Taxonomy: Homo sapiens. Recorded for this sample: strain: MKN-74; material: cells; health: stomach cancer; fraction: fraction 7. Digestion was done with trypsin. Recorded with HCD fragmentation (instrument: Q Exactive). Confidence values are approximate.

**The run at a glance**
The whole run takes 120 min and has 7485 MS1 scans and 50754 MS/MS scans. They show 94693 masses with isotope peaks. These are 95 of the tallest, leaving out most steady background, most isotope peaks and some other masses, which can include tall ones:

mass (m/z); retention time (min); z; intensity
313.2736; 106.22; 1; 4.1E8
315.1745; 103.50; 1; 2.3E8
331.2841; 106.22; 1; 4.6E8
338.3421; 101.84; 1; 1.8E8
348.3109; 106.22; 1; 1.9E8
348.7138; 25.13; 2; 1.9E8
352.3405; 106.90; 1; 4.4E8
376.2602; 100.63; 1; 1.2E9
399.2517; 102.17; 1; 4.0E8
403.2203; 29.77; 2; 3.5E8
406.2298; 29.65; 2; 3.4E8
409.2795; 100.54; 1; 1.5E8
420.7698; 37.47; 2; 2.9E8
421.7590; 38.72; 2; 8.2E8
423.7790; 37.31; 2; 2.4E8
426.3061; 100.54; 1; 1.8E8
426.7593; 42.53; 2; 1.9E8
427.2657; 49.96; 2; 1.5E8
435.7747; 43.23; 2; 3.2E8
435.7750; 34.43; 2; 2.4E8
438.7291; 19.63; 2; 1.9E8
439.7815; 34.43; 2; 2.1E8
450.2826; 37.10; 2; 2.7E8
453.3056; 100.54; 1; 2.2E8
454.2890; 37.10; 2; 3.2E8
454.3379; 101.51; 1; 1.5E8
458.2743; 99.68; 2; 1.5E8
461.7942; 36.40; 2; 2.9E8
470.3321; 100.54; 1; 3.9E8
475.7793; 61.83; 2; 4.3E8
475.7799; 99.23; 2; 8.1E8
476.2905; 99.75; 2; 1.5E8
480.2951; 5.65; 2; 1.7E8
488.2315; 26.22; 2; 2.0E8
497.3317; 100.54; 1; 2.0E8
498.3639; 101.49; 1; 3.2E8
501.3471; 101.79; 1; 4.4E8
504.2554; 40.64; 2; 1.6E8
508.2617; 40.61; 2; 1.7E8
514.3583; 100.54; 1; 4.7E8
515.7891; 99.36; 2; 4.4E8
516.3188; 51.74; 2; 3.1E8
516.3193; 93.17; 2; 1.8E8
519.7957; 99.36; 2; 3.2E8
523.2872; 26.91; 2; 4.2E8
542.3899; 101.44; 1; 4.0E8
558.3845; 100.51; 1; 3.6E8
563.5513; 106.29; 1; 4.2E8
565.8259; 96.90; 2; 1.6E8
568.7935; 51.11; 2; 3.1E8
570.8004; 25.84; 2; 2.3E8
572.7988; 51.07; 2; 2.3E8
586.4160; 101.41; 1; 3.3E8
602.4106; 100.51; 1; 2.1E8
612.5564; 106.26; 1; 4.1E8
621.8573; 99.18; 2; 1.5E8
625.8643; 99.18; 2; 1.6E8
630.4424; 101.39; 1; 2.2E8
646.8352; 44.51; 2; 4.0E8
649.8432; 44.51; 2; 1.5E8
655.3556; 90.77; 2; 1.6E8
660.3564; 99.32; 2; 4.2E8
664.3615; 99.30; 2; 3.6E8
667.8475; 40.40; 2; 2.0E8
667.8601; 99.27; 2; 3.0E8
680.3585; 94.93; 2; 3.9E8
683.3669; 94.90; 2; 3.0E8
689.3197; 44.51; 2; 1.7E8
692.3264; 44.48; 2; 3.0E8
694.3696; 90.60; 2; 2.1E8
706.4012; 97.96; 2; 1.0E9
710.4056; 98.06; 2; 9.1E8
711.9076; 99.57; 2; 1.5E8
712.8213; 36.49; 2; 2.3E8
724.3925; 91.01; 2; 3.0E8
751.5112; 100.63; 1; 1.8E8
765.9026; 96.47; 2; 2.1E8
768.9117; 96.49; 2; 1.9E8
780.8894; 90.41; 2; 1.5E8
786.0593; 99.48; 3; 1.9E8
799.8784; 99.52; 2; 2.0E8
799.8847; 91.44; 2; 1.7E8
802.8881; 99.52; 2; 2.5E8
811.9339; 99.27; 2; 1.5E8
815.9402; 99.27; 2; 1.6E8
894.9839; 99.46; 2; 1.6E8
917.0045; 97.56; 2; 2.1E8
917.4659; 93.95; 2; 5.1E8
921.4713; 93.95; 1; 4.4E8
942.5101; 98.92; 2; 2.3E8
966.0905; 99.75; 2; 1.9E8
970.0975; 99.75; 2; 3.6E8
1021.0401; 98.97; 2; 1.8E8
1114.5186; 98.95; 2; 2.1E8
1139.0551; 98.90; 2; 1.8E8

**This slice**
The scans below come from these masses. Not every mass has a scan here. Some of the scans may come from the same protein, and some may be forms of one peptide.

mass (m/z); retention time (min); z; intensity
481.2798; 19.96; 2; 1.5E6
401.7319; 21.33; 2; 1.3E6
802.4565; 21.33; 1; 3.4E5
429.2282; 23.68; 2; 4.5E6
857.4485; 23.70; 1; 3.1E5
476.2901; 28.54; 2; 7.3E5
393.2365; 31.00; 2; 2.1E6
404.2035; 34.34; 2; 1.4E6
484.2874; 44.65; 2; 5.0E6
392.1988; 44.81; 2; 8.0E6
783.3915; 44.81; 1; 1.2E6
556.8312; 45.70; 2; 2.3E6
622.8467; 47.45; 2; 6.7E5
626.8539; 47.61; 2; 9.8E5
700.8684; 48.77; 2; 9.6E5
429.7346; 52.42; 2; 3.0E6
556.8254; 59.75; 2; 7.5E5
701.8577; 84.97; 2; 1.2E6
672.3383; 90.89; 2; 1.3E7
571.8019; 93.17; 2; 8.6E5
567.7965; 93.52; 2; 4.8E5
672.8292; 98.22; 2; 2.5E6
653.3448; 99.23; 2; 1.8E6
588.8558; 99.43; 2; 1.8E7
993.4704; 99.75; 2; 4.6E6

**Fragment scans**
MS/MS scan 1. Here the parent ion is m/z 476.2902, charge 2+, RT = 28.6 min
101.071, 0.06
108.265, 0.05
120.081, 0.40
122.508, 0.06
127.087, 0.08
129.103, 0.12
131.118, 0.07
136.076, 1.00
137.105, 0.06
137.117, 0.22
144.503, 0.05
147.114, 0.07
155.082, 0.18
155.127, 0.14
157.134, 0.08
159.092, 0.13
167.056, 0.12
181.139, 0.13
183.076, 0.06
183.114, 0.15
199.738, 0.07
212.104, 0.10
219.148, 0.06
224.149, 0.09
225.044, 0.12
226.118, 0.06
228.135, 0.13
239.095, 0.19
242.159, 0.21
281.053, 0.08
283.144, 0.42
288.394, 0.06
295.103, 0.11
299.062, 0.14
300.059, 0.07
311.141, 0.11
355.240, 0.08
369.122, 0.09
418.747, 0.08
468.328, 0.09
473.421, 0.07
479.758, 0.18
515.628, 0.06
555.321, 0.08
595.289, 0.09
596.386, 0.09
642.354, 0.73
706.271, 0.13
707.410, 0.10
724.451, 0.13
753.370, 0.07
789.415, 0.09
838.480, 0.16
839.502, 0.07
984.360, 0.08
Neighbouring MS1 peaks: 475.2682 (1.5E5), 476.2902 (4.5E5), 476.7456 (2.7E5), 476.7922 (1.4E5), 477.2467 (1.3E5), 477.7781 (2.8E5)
Proposed sequence: LNQQLLSK[+8.0142] - 0.99
From: Golgin subfamily B member 1 (GOLGB1, Q14789)
Assignments:
101.071  Imm-Q
137.117  y1-H2O
155.127  y1
224.149  y2-H2O
228.135  b2
242.159  y2
355.240  y3
468.328  y4
596.386  y5
707.410  y6-NH3
724.451  y6
838.480  y7

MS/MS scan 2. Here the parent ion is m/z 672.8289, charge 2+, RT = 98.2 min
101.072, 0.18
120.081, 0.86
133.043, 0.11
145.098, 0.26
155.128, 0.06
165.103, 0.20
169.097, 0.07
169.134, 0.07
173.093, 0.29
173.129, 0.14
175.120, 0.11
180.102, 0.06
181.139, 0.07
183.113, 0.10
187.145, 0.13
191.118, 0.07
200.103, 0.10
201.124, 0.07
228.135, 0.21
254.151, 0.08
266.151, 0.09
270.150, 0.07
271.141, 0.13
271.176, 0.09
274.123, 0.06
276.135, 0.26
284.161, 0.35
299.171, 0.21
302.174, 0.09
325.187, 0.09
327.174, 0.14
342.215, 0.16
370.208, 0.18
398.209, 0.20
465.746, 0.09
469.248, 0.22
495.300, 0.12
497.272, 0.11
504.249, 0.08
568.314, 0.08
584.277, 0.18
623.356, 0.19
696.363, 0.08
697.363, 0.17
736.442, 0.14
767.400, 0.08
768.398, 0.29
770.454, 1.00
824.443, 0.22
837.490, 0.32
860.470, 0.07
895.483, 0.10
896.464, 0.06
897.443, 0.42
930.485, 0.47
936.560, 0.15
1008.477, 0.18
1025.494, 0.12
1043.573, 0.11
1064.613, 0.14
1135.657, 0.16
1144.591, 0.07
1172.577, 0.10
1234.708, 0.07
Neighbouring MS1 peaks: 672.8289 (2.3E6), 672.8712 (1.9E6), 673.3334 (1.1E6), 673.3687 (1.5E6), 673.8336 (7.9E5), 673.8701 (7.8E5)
Proposed sequence: TAFQEALDAAGDK[+8.0142] - 0.99
From: Thioredoxin (TXN, P10599)
Assignments:
101.072  Imm-Q
120.081  Imm-F
145.098  a2
155.128  y1
173.093  b2
200.103  int AAG
270.150  y2
327.174  y3
398.209  y4
469.248  y5
504.249  y10-H2O²⁺
584.277  y6
697.363  y7
768.398  y8
897.443  y9
1008.477  y10-NH3
1025.494  y10
1172.577  y11

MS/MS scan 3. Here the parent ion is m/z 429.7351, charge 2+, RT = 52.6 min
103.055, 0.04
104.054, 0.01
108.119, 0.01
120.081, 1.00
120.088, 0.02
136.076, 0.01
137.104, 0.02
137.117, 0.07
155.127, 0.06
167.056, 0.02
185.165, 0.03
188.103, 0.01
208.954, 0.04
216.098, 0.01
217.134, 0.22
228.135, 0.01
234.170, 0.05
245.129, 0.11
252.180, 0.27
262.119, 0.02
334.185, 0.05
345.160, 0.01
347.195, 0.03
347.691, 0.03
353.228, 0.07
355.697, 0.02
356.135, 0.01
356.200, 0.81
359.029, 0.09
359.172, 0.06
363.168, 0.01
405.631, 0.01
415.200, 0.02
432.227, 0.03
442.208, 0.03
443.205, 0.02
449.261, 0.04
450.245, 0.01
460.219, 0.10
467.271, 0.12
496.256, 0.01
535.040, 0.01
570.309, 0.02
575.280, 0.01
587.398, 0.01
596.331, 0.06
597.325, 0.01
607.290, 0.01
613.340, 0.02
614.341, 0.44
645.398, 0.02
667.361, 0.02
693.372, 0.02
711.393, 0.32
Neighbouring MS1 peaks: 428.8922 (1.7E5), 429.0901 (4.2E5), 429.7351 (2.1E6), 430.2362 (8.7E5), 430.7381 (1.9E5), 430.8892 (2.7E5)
Proposed sequence: FPFNTPK[+8.0142] - 0.99
From: Asparagine synthetase [glutamine-hydrolyzing] (ASNS, P08243)
Assignments:
120.081  Imm-F
137.117  y1-H2O
155.127  y1
188.103  int NT-CO
216.098  int NT
217.134  a2
234.170  y2-H2O
245.129  b2
252.180  y2
262.119  int FN
345.160  int FNT-H2O
347.195  y6-H2O²⁺
347.691  y6-NH3²⁺
353.228  y3
356.200  y6²⁺
359.172  int PFN
363.168  int FNT
449.261  y4-H2O
450.245  y4-NH3
460.219  int PFNT
467.271  y4
596.331  y5-H2O
607.290  b5
614.341  y5
711.393  y6

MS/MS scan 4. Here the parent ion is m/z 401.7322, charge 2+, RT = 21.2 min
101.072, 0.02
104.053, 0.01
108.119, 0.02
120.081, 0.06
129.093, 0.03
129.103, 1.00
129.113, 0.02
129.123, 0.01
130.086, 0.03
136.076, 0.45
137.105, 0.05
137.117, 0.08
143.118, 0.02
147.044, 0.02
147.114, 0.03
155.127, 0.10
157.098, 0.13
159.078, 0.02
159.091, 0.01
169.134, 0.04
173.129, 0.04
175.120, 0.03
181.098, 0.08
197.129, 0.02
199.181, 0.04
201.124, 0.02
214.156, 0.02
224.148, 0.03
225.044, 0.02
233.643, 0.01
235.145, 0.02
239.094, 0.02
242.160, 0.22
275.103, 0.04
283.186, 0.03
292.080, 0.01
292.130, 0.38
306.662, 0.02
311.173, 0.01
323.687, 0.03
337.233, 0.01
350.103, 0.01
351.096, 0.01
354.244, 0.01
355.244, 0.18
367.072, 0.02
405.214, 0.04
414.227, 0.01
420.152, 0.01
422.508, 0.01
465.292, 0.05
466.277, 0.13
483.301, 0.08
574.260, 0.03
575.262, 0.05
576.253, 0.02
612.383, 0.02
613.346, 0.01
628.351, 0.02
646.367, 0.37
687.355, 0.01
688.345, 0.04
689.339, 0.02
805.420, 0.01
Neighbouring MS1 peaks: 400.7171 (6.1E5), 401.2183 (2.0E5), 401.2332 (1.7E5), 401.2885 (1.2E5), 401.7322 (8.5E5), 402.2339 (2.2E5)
Proposed sequence: GVYQISK[+8.0142] - 0.99
From: Echinoderm microtubule-associated protein-like 4 (EML4, Q9HC35)
Assignments:
101.072  Imm-Q
129.103  a2
136.076  Imm-Y
137.117  y1-H2O
155.127  y1
157.098  b2
173.129  int IS-CO
201.124  int IS
224.148  y2-H2O
233.643  y4-NH3²⁺
242.160  y2
292.130  int YQ
323.687  y5²⁺
337.233  y3-H2O
355.244  y3
405.214  int YQI
465.292  y4-H2O
466.277  y4-NH3
483.301  y4
628.351  y5-H2O
646.367  y5

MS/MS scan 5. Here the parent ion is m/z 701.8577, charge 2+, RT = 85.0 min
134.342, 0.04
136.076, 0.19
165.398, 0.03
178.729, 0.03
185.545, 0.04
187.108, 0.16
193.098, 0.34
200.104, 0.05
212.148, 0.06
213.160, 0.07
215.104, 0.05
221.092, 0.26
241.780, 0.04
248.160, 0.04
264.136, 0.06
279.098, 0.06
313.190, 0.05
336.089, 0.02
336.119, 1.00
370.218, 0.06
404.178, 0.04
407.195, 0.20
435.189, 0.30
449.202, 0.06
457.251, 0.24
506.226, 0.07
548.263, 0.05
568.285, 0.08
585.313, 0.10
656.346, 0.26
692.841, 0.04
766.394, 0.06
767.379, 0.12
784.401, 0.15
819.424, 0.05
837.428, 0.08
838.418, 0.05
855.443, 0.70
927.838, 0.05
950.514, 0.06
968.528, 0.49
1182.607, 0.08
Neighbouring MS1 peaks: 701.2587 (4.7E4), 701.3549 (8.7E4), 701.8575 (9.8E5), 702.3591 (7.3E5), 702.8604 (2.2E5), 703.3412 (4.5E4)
Proposed sequence: GYDVIAQAQSGTGK[+8.0142] - 0.99
From: Eukaryotic initiation factor 4A-I (EIF4A1, P60842) (or a close relative)
Assignments:
136.076  Imm-Y
187.108  int DV-CO
193.098  a2
200.104  int AQ
212.148  y2
213.160  int VI
215.104  int DV
221.092  b2
279.098  int YD
313.190  int IAQ
336.119  b3
370.218  y4
407.195  a4
435.189  b4
457.251  y5
568.285  y6-NH3
585.313  y6
656.346  y7
766.394  y8-H2O
767.379  y8-NH3
784.401  y8
837.428  y9-H2O
838.418  y9-NH3
855.443  y9
950.514  y10-H2O
968.528  y10

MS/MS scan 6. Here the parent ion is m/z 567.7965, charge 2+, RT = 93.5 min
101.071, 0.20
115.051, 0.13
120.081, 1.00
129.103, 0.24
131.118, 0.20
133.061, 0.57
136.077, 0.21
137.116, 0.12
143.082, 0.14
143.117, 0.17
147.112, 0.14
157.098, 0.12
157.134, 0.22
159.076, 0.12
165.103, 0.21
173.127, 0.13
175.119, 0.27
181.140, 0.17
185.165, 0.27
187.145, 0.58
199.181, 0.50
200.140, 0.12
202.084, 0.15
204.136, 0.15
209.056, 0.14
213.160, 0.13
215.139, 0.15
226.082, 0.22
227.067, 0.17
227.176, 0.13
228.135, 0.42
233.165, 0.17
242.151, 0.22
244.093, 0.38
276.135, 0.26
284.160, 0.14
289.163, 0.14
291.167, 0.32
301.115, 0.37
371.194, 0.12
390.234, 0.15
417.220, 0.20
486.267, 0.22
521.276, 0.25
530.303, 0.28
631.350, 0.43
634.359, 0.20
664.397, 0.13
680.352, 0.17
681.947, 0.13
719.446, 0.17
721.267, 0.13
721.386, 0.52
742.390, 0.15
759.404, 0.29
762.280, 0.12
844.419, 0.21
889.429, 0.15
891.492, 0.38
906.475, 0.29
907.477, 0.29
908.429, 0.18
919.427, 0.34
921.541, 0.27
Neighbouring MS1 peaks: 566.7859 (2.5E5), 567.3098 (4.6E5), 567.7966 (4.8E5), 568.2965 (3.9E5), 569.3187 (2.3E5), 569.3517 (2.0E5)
Proposed sequence: DQGLSIMVSGK - 0.99
From: Vigilin (HDLBP, Q00341)
Assignments:
101.071  Imm-Q
129.103  y1-H2O
147.112  y1
204.136  y2
226.082  b2-H2O
227.067  b2-NH3
244.093  b2
291.167  y3
301.115  b3
390.234  y4
521.276  y5
634.359  y6
721.386  y7
844.419  b8
891.492  y9

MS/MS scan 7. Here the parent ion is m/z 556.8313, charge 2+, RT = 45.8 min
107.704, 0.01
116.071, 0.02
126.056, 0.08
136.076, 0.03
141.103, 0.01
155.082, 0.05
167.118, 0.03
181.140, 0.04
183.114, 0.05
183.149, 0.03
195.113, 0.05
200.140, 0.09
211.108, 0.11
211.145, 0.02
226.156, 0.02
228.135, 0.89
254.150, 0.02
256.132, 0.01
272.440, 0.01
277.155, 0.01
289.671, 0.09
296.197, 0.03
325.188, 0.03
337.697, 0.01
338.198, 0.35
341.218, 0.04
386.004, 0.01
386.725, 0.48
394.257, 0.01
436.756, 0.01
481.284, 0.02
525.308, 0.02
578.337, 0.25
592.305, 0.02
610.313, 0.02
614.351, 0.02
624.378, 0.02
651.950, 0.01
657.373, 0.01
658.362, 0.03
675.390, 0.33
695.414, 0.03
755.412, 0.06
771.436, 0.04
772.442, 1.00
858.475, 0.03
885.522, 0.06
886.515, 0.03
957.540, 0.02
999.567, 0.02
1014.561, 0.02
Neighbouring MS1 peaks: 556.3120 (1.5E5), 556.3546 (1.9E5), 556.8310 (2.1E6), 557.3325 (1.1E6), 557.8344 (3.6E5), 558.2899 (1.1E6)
Proposed sequence: INIPPPSVNR[+6.0201] - 0.99
From: Vigilin (HDLBP, Q00341)
Assignments:
167.118  int PP-CO
181.140  y1
183.149  int IP-CO
195.113  int PP
200.140  a2
211.108  b2-NH3
211.145  int IP
228.135  b2
289.671  y5²⁺
325.188  int NIP
338.198  y6²⁺
341.218  b3
386.725  y7²⁺
481.284  y4
578.337  y5
657.373  y6-H2O
658.362  y6-NH3
675.390  y6
755.412  y7-NH3
772.442  y7
885.522  y8
999.567  y9

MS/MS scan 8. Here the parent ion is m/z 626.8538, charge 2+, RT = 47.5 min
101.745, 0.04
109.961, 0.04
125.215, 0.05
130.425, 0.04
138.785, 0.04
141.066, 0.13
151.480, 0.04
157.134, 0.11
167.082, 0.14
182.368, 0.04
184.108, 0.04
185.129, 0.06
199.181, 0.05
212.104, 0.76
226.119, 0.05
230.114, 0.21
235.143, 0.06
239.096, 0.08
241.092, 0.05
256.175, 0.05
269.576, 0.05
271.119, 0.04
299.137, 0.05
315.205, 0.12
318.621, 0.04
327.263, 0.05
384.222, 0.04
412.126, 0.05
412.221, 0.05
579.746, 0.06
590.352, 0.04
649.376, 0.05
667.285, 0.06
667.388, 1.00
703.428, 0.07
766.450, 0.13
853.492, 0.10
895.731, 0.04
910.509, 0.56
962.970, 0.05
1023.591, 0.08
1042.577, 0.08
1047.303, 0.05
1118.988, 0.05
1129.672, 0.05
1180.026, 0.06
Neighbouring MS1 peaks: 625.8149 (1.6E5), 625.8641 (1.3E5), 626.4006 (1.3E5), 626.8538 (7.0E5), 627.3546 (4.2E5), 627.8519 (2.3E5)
Proposed sequence: GTALGSVPGGSITK[+8.0142] - 0.90
From: Nuclear receptor corepressor 2 (NCOR2, Q9Y618)
Assignments:
141.066  b2-H2O
157.134  int AL-CO
185.129  int AL
212.104  b3-H2O
230.114  b3
256.175  y2
299.137  int PGGS
412.221  int PGGSI
649.376  y7-H2O
667.388  y7
766.450  y8
853.492  y9
910.509  y10
1023.591  y11

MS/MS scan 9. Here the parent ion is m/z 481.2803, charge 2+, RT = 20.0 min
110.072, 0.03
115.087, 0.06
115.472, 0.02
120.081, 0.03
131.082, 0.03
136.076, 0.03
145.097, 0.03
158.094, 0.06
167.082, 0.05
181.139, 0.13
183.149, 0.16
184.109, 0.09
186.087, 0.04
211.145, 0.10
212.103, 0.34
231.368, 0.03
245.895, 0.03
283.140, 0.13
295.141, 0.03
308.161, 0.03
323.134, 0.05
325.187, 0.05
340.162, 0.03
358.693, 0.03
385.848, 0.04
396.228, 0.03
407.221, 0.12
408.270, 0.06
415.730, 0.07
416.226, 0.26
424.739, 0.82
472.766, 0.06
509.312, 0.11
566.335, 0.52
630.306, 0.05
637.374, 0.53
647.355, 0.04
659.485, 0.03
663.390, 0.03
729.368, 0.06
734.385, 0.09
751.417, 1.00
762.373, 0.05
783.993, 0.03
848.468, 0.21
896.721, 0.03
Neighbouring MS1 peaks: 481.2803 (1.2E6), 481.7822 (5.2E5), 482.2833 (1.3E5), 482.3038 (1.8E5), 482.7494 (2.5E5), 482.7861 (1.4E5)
Proposed sequence: LPNAGTQVR[+6.0201] - 0.99
From: Integrin alpha-6 (ITGA6, P23229)
Assignments:
158.094  int NA-CO
181.139  y1
183.149  a2
184.109  int PN-CO
186.087  int NA
211.145  b2
212.103  int PN
283.140  int PNA
308.161  b3-NH3
325.187  b3
340.162  int PNAG
396.228  b4
408.270  y3
415.730  y8-H2O²⁺
416.226  y8-NH3²⁺
424.739  y8²⁺
472.766  prec-NH3²⁺
509.312  y4
566.335  y5
637.374  y6
734.385  y7-NH3
751.417  y7
848.468  y8

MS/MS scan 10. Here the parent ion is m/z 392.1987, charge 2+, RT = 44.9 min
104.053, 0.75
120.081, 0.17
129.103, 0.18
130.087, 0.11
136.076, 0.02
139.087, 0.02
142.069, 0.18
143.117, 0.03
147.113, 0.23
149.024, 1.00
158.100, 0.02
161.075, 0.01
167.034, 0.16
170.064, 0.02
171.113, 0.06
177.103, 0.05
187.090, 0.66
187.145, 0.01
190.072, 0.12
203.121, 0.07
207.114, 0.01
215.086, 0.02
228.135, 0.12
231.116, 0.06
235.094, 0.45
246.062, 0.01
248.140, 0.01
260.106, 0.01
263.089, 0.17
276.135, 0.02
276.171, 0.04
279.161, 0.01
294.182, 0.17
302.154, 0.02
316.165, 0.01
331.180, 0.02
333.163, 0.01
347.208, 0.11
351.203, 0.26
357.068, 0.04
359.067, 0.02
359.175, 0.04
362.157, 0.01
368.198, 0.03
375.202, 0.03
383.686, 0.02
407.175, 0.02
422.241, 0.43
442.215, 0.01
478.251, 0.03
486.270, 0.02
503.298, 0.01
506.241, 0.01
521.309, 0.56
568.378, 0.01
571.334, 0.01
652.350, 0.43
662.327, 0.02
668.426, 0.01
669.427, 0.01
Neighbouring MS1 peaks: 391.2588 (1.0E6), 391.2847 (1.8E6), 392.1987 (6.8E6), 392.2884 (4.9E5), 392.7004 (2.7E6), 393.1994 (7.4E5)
Proposed sequence: MMVAGFK - 0.99
From: Heterogeneous nuclear ribonucleoprotein U (HNRNPU, Q00839)
Assignments:
104.053  Imm-M
120.081  Imm-F
129.103  y1-H2O
130.087  y1-NH3
143.117  int VA-CO
147.113  y1
171.113  int VA
203.121  int MV-CO
228.135  int VAG
231.116  int MV
235.094  a2
263.089  b2
276.135  int AGF
276.171  y2-H2O
294.182  y2
302.154  int MVA
351.203  y3
359.175  int MVAG
362.157  b3
375.202  int VAGF
383.686  prec-NH3²⁺
422.241  y4
521.309  y5
652.350  y6

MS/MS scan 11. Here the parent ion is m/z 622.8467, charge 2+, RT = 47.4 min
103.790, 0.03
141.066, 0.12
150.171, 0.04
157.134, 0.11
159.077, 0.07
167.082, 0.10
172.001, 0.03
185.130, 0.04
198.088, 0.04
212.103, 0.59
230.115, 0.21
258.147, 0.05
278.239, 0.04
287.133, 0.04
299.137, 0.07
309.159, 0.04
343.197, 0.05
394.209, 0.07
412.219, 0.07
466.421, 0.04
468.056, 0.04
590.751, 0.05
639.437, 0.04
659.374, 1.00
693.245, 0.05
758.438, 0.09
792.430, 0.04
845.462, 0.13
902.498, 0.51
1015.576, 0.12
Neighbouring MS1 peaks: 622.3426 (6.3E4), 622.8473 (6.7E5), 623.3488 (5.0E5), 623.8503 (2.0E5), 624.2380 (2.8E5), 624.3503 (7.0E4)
Against scan 8, the neutral mass is about 8.01 Da lighter. Recurring here: that scan's b3. Shifted by that mass: scan 8's y7 to 659.374, y8 to 758.438, y9 to 845.462, y10 to 902.498, y11 to 1015.576.
Proposed sequence: GTALGSVPGGSITK - 0.90
From: Nuclear receptor corepressor 2 (NCOR2, Q9Y618)
Assignments:
141.066  b2-H2O
157.134  int AL-CO
159.077  b2
185.130  int AL
212.103  b3-H2O
230.115  b3
258.147  int LGS
299.137  int PGGS
343.197  b4
412.219  int PGGSI
659.374  y7
758.438  y8
845.462  y9
902.498  y10
1015.576  y11

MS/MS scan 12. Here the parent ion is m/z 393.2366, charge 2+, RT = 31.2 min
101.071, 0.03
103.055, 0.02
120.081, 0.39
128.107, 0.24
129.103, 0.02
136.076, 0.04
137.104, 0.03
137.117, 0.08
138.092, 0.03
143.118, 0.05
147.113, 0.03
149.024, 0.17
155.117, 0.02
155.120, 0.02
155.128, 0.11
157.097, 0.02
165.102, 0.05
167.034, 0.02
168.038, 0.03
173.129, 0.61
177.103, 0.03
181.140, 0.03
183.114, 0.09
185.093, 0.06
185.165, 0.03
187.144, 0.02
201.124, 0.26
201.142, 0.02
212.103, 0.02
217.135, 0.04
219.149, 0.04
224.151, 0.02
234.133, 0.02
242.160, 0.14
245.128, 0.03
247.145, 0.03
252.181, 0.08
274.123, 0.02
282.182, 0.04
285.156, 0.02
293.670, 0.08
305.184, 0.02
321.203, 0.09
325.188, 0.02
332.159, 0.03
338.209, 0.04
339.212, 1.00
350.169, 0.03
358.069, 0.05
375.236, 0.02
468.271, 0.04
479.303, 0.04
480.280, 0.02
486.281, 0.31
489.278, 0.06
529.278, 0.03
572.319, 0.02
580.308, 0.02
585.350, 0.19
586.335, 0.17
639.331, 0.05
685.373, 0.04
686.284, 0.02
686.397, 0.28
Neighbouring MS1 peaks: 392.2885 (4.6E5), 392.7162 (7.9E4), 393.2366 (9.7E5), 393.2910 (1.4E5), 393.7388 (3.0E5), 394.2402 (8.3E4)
Proposed sequence: VTVFPSK[+8.0142] - 0.99
From: Integrin alpha-6 (ITGA6, P23229)
Assignments:
120.081  Imm-F
137.117  y1-H2O
155.128  y1
157.097  int PS-CO
173.129  a2
183.114  b2-H2O
185.093  int PS
201.124  b2
217.135  int FP-CO
219.149  int VF-CO
224.151  y2-H2O
242.160  y2
245.128  int FP
247.145  int VF
282.182  b3-H2O
321.203  y3-H2O
332.159  int FPS
339.212  y3
468.271  y4-H2O
486.281  y4
585.350  y5
686.397  y6

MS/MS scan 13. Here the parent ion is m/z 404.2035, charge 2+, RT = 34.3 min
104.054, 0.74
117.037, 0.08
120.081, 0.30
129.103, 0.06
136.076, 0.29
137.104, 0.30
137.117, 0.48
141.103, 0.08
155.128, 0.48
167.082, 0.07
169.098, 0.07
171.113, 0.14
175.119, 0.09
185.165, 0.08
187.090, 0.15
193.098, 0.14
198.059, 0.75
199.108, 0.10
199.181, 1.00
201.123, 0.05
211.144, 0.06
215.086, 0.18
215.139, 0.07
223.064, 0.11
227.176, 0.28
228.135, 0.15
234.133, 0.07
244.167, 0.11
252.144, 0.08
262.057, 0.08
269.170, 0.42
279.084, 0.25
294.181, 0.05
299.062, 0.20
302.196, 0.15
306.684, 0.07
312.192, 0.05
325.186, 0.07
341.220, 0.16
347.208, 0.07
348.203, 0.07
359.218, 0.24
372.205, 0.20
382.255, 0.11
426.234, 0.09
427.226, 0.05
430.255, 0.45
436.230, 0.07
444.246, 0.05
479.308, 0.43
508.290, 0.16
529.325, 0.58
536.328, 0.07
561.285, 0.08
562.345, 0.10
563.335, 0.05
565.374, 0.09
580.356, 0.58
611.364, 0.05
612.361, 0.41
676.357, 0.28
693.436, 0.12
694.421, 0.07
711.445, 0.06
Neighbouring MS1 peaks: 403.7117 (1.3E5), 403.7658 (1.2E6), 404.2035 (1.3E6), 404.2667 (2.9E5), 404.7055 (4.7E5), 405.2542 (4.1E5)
Proposed sequence: MM[+15.9949]VAGFK[+8.0142] - 0.95
From: Heterogeneous nuclear ribonucleoprotein U (HNRNPU, Q00839)
Assignments:
104.054  Imm-M
120.081  Imm-F
137.117  y1-H2O
155.128  y1
215.086  b2-CH4SO
228.135  int VAG
279.084  b2
302.196  y2
359.218  y3
372.205  prec-CH4SO²⁺
430.255  y4
529.325  y5
612.361  y6-CH4SO
676.357  y6

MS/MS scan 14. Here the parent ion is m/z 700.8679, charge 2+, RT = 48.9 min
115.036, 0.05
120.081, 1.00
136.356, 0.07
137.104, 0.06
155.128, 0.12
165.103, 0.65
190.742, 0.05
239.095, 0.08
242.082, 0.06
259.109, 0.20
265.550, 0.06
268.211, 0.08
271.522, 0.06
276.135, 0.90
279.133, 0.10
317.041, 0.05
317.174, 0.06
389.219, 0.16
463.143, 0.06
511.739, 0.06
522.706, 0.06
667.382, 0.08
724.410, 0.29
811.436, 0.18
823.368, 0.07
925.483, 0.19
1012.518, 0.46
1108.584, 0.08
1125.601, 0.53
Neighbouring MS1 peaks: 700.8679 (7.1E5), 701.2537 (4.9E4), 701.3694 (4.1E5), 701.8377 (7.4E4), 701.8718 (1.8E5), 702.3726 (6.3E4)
Proposed sequence: FQLSNSGPNSTIK[+8.0142] - 0.99
From: Extended synaptotagmin-2 (ESYT2, A0FGR8)
Assignments:
120.081  Imm-F
155.128  y1
259.109  b2-NH3
268.211  y2
276.135  b2
389.219  b3
667.382  y6
724.410  y7
811.436  y8
925.483  y9
1012.518  y10
1108.584  y11-NH3
1125.601  y11

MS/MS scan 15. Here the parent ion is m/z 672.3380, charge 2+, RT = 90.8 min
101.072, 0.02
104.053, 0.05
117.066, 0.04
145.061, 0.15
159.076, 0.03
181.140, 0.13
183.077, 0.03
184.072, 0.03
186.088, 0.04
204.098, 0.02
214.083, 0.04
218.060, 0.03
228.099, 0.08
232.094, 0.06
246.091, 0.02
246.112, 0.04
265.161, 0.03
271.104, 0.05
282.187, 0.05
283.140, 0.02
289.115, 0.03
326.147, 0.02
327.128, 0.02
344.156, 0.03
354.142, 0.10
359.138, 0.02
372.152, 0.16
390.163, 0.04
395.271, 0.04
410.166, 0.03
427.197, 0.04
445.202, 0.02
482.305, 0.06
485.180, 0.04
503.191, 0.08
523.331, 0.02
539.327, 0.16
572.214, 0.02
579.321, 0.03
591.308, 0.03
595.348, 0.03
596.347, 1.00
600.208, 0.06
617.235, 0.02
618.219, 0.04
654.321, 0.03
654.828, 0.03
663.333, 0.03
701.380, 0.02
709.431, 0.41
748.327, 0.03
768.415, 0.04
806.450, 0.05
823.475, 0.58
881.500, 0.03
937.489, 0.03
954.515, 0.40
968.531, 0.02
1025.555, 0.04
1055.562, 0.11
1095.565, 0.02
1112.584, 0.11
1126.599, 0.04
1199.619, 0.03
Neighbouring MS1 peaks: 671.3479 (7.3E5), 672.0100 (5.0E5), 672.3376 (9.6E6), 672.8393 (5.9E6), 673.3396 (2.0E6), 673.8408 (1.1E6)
Proposed sequence: SGSGTMNLGGSLTR[+6.0201] - 0.99
From: F-actin-capping protein subunit beta (CAPZB, P47756)
Assignments:
104.053  Imm-M
117.066  a2
145.061  b2
159.076  int GT
181.140  y1
204.098  a3
214.083  b3-H2O
232.094  b3
246.091  int MN
265.161  y2-NH3
271.104  b4-H2O
282.187  y2
289.115  b4
372.152  b5-H2O
390.163  b5
395.271  y3
482.305  y4
503.191  b6-H2O
539.327  y5
579.321  y6-NH3
591.308  y12-H2O²⁺
596.347  y6
617.235  b7-H2O
618.219  b7-NH3
663.333  prec-H2O²⁺
709.431  y7
748.327  b8
806.450  y8-NH3
823.475  y8
937.489  y9-NH3
954.515  y9
1055.562  y10
1095.565  y11-NH3
1112.584  y11
1199.619  y12

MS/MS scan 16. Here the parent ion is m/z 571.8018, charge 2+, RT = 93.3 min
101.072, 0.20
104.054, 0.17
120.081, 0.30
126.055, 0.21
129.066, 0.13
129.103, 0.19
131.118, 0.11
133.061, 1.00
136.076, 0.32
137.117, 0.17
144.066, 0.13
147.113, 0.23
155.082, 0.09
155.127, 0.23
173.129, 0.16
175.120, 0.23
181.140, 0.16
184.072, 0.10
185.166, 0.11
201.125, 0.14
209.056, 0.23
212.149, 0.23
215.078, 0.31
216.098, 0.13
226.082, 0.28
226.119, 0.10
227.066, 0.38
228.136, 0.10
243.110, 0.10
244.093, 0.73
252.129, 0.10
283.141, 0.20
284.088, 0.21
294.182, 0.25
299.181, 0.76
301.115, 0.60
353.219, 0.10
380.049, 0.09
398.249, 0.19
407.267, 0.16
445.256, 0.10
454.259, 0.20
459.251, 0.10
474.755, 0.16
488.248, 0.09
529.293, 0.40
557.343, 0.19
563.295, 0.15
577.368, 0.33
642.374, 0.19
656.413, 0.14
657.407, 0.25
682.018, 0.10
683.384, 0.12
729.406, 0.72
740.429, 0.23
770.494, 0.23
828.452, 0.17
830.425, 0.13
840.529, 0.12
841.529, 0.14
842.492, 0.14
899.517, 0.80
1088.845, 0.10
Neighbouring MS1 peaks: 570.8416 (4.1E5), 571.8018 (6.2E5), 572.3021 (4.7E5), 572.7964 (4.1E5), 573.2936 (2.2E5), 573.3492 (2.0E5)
Against scan 6, this peptide measures about 8.01 Da heavier. Shared peaks include that scan's b2 and b3. Shifted by that mass: that scan's y1 to 155.127, y2 to 212.149, y3 to 299.181, y4 to 398.249, y5 to 529.293.
Proposed sequence: DQGLSIMVSGK[+8.0142] - 0.99
From: Vigilin (HDLBP, Q00341)
Assignments:
101.072  Imm-Q
104.054  Imm-M
137.117  y1-H2O
155.127  y1
173.129  int LS-CO
201.125  int LS
212.149  y2
216.098  a2
226.082  b2-H2O
227.066  b2-NH3
244.093  b2
284.088  b3-NH3
299.181  y3
301.115  b3
398.249  y4
529.293  y5
563.295  prec-NH3²⁺
642.374  y6
729.406  y7
842.492  y8
899.517  y9

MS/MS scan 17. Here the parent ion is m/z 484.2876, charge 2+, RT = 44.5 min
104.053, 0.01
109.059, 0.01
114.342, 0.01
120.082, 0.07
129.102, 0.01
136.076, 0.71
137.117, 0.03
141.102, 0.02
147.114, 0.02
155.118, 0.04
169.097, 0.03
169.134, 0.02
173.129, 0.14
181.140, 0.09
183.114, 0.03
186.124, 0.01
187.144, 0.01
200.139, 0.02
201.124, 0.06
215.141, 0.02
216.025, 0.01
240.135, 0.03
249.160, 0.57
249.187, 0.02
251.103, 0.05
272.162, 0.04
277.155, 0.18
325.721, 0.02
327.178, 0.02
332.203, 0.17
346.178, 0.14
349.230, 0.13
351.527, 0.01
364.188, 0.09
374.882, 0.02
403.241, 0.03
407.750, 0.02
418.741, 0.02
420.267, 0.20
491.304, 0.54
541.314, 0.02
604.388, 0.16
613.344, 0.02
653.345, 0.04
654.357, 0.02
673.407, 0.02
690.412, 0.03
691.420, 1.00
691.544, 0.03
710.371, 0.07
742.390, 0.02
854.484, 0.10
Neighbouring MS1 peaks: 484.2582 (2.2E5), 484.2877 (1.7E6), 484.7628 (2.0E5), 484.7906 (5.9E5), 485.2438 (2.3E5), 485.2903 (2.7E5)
Proposed sequence: LYSIAAPAR[+6.0201] - 0.99
From: Lysophosphatidylserine lipase ABHD12 (ABHD12, Q8N2K0)
Assignments:
136.076  Imm-Y
141.102  int AP-CO
169.097  int AP
173.129  int SI-CO
181.140  y1
183.114  int SI-H2O
201.124  int SI
240.135  int AAP
249.160  a2
251.103  int YS
272.162  int SIA
277.155  b2
332.203  y3-NH3
346.178  b3-H2O
349.230  y3
364.188  b3
403.241  y4-NH3
418.741  y8-H2O²⁺
420.267  y4
491.304  y5
604.388  y6
673.407  y7-H2O
691.420  y7
854.484  y8

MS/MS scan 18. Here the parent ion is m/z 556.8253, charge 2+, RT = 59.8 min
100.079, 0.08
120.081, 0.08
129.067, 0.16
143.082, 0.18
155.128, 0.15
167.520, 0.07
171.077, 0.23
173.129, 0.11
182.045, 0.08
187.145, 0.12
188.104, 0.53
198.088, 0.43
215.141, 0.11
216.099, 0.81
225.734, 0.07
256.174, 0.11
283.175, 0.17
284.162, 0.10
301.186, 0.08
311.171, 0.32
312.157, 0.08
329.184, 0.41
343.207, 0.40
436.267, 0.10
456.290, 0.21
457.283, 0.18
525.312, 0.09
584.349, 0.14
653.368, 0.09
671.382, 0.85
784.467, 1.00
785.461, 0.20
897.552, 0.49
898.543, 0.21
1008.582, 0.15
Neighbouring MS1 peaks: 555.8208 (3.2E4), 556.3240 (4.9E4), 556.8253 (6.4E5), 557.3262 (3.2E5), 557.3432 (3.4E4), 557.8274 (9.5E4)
Proposed sequence: NTLLSQISTK[+8.0142] - 0.99
From: Golgin subfamily B member 1 (GOLGB1, Q14789)
Assignments:
155.128  y1
187.145  int TL-CO
188.104  a2
198.088  b2-H2O
215.141  int TL
216.099  b2
256.174  y2
284.162  y5-NH3²⁺
301.186  a3
311.171  b3-H2O
312.157  b3-NH3
329.184  b3
343.207  y3
456.290  y4
584.349  y5
653.368  y6-H2O
671.382  y6
784.467  y7
897.552  y8

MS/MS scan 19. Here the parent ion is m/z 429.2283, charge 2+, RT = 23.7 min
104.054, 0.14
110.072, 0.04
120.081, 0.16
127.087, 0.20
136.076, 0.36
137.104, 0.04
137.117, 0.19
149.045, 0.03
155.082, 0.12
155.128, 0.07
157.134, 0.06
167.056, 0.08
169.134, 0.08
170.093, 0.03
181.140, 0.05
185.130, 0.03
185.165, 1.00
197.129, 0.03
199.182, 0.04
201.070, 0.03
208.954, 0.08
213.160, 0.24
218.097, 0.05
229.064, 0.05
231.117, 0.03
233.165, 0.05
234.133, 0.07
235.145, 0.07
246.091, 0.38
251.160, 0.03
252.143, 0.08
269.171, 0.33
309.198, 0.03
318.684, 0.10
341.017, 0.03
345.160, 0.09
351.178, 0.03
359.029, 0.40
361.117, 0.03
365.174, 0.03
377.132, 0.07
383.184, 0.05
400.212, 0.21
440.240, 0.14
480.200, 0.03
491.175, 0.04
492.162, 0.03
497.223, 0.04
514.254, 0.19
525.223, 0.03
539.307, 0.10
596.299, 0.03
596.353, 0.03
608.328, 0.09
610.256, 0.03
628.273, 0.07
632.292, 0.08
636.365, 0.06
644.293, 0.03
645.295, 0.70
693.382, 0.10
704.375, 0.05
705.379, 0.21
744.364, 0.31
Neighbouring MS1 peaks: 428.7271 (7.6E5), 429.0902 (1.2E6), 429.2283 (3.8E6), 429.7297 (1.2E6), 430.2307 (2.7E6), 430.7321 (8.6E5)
Proposed sequence: IVMNMNK[+8.0142] - 0.99
From: Very-long-chain 3-oxoacyl-CoA reductase (HSD17B12, Q53GQ0)
Assignments:
104.054  Imm-M
137.117  y1-H2O
155.128  y1
185.165  a2
213.160  b2
218.097  int MN-CO
231.117  int VM
246.091  int MN
251.160  y2-H2O
252.143  y2-NH3
269.171  y2
345.160  int VMN
377.132  int MNM
383.184  y3-NH3
400.212  y3
491.175  int MNMN
497.223  y4-NH3
514.254  y4
628.273  y5-NH3
645.295  y5
744.364  y6

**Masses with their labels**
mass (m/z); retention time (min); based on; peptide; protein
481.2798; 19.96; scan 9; LPNAGTQVR[+6.0201]; ITGA6
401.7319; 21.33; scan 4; GVYQISK[+8.0142]; EML4
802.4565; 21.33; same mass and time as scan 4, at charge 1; GVYQISK[+8.0142]; EML4
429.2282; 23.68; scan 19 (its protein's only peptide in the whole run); IVMNMNK[+8.0142]; HSD17B12 (rests on one peptide)
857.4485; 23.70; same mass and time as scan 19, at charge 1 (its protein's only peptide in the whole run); IVMNMNK[+8.0142]; HSD17B12 (rests on one peptide)
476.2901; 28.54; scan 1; LNQQLLSK[+8.0142]; GOLGB1
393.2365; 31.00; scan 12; VTVFPSK[+8.0142]; ITGA6
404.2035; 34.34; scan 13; MM[+15.9949]VAGFK[+8.0142]; HNRNPU
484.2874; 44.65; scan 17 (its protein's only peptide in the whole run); LYSIAAPAR[+6.0201]; ABHD12 (rests on one peptide)
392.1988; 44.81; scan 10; MMVAGFK; HNRNPU
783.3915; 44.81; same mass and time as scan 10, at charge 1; MMVAGFK; HNRNPU
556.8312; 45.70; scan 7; INIPPPSVNR[+6.0201]; HDLBP
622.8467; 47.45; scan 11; GTALGSVPGGSITK; NCOR2
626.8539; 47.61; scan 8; GTALGSVPGGSITK[+8.0142]; NCOR2
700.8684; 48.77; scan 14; FQLSNSGPNSTIK[+8.0142]; ESYT2
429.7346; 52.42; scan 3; FPFNTPK[+8.0142]; ASNS
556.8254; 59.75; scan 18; NTLLSQISTK[+8.0142]; GOLGB1
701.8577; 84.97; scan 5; GYDVIAQAQSGTGK[+8.0142]; EIF4A1 (or a close relative)
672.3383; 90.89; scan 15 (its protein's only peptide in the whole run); SGSGTMNLGGSLTR[+6.0201]; CAPZB (rests on one peptide)
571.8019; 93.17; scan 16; DQGLSIMVSGK[+8.0142]; HDLBP
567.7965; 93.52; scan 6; DQGLSIMVSGK; HDLBP
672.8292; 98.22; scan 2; TAFQEALDAAGDK[+8.0142]; TXN
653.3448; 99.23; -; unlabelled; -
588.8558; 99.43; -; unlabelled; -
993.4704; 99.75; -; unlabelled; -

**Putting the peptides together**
- Scans 1 and 18: 2 peptides of Golgin subfamily B member 1 (GOLGB1, Q14789). These scans cover residues 1871-1880 and 2806-2813 of its 3259 residues.
- Scans 6, 7 and 16: 2 peptides of Vigilin (HDLBP, Q00341). These scans cover residues 122-132 and 256-265 of its 1268 residues.
- Scans 9 and 12: 2 peptides of Integrin alpha-6 (ITGA6, P23229). These scans cover residues 1029-1044 of its 1130 residues.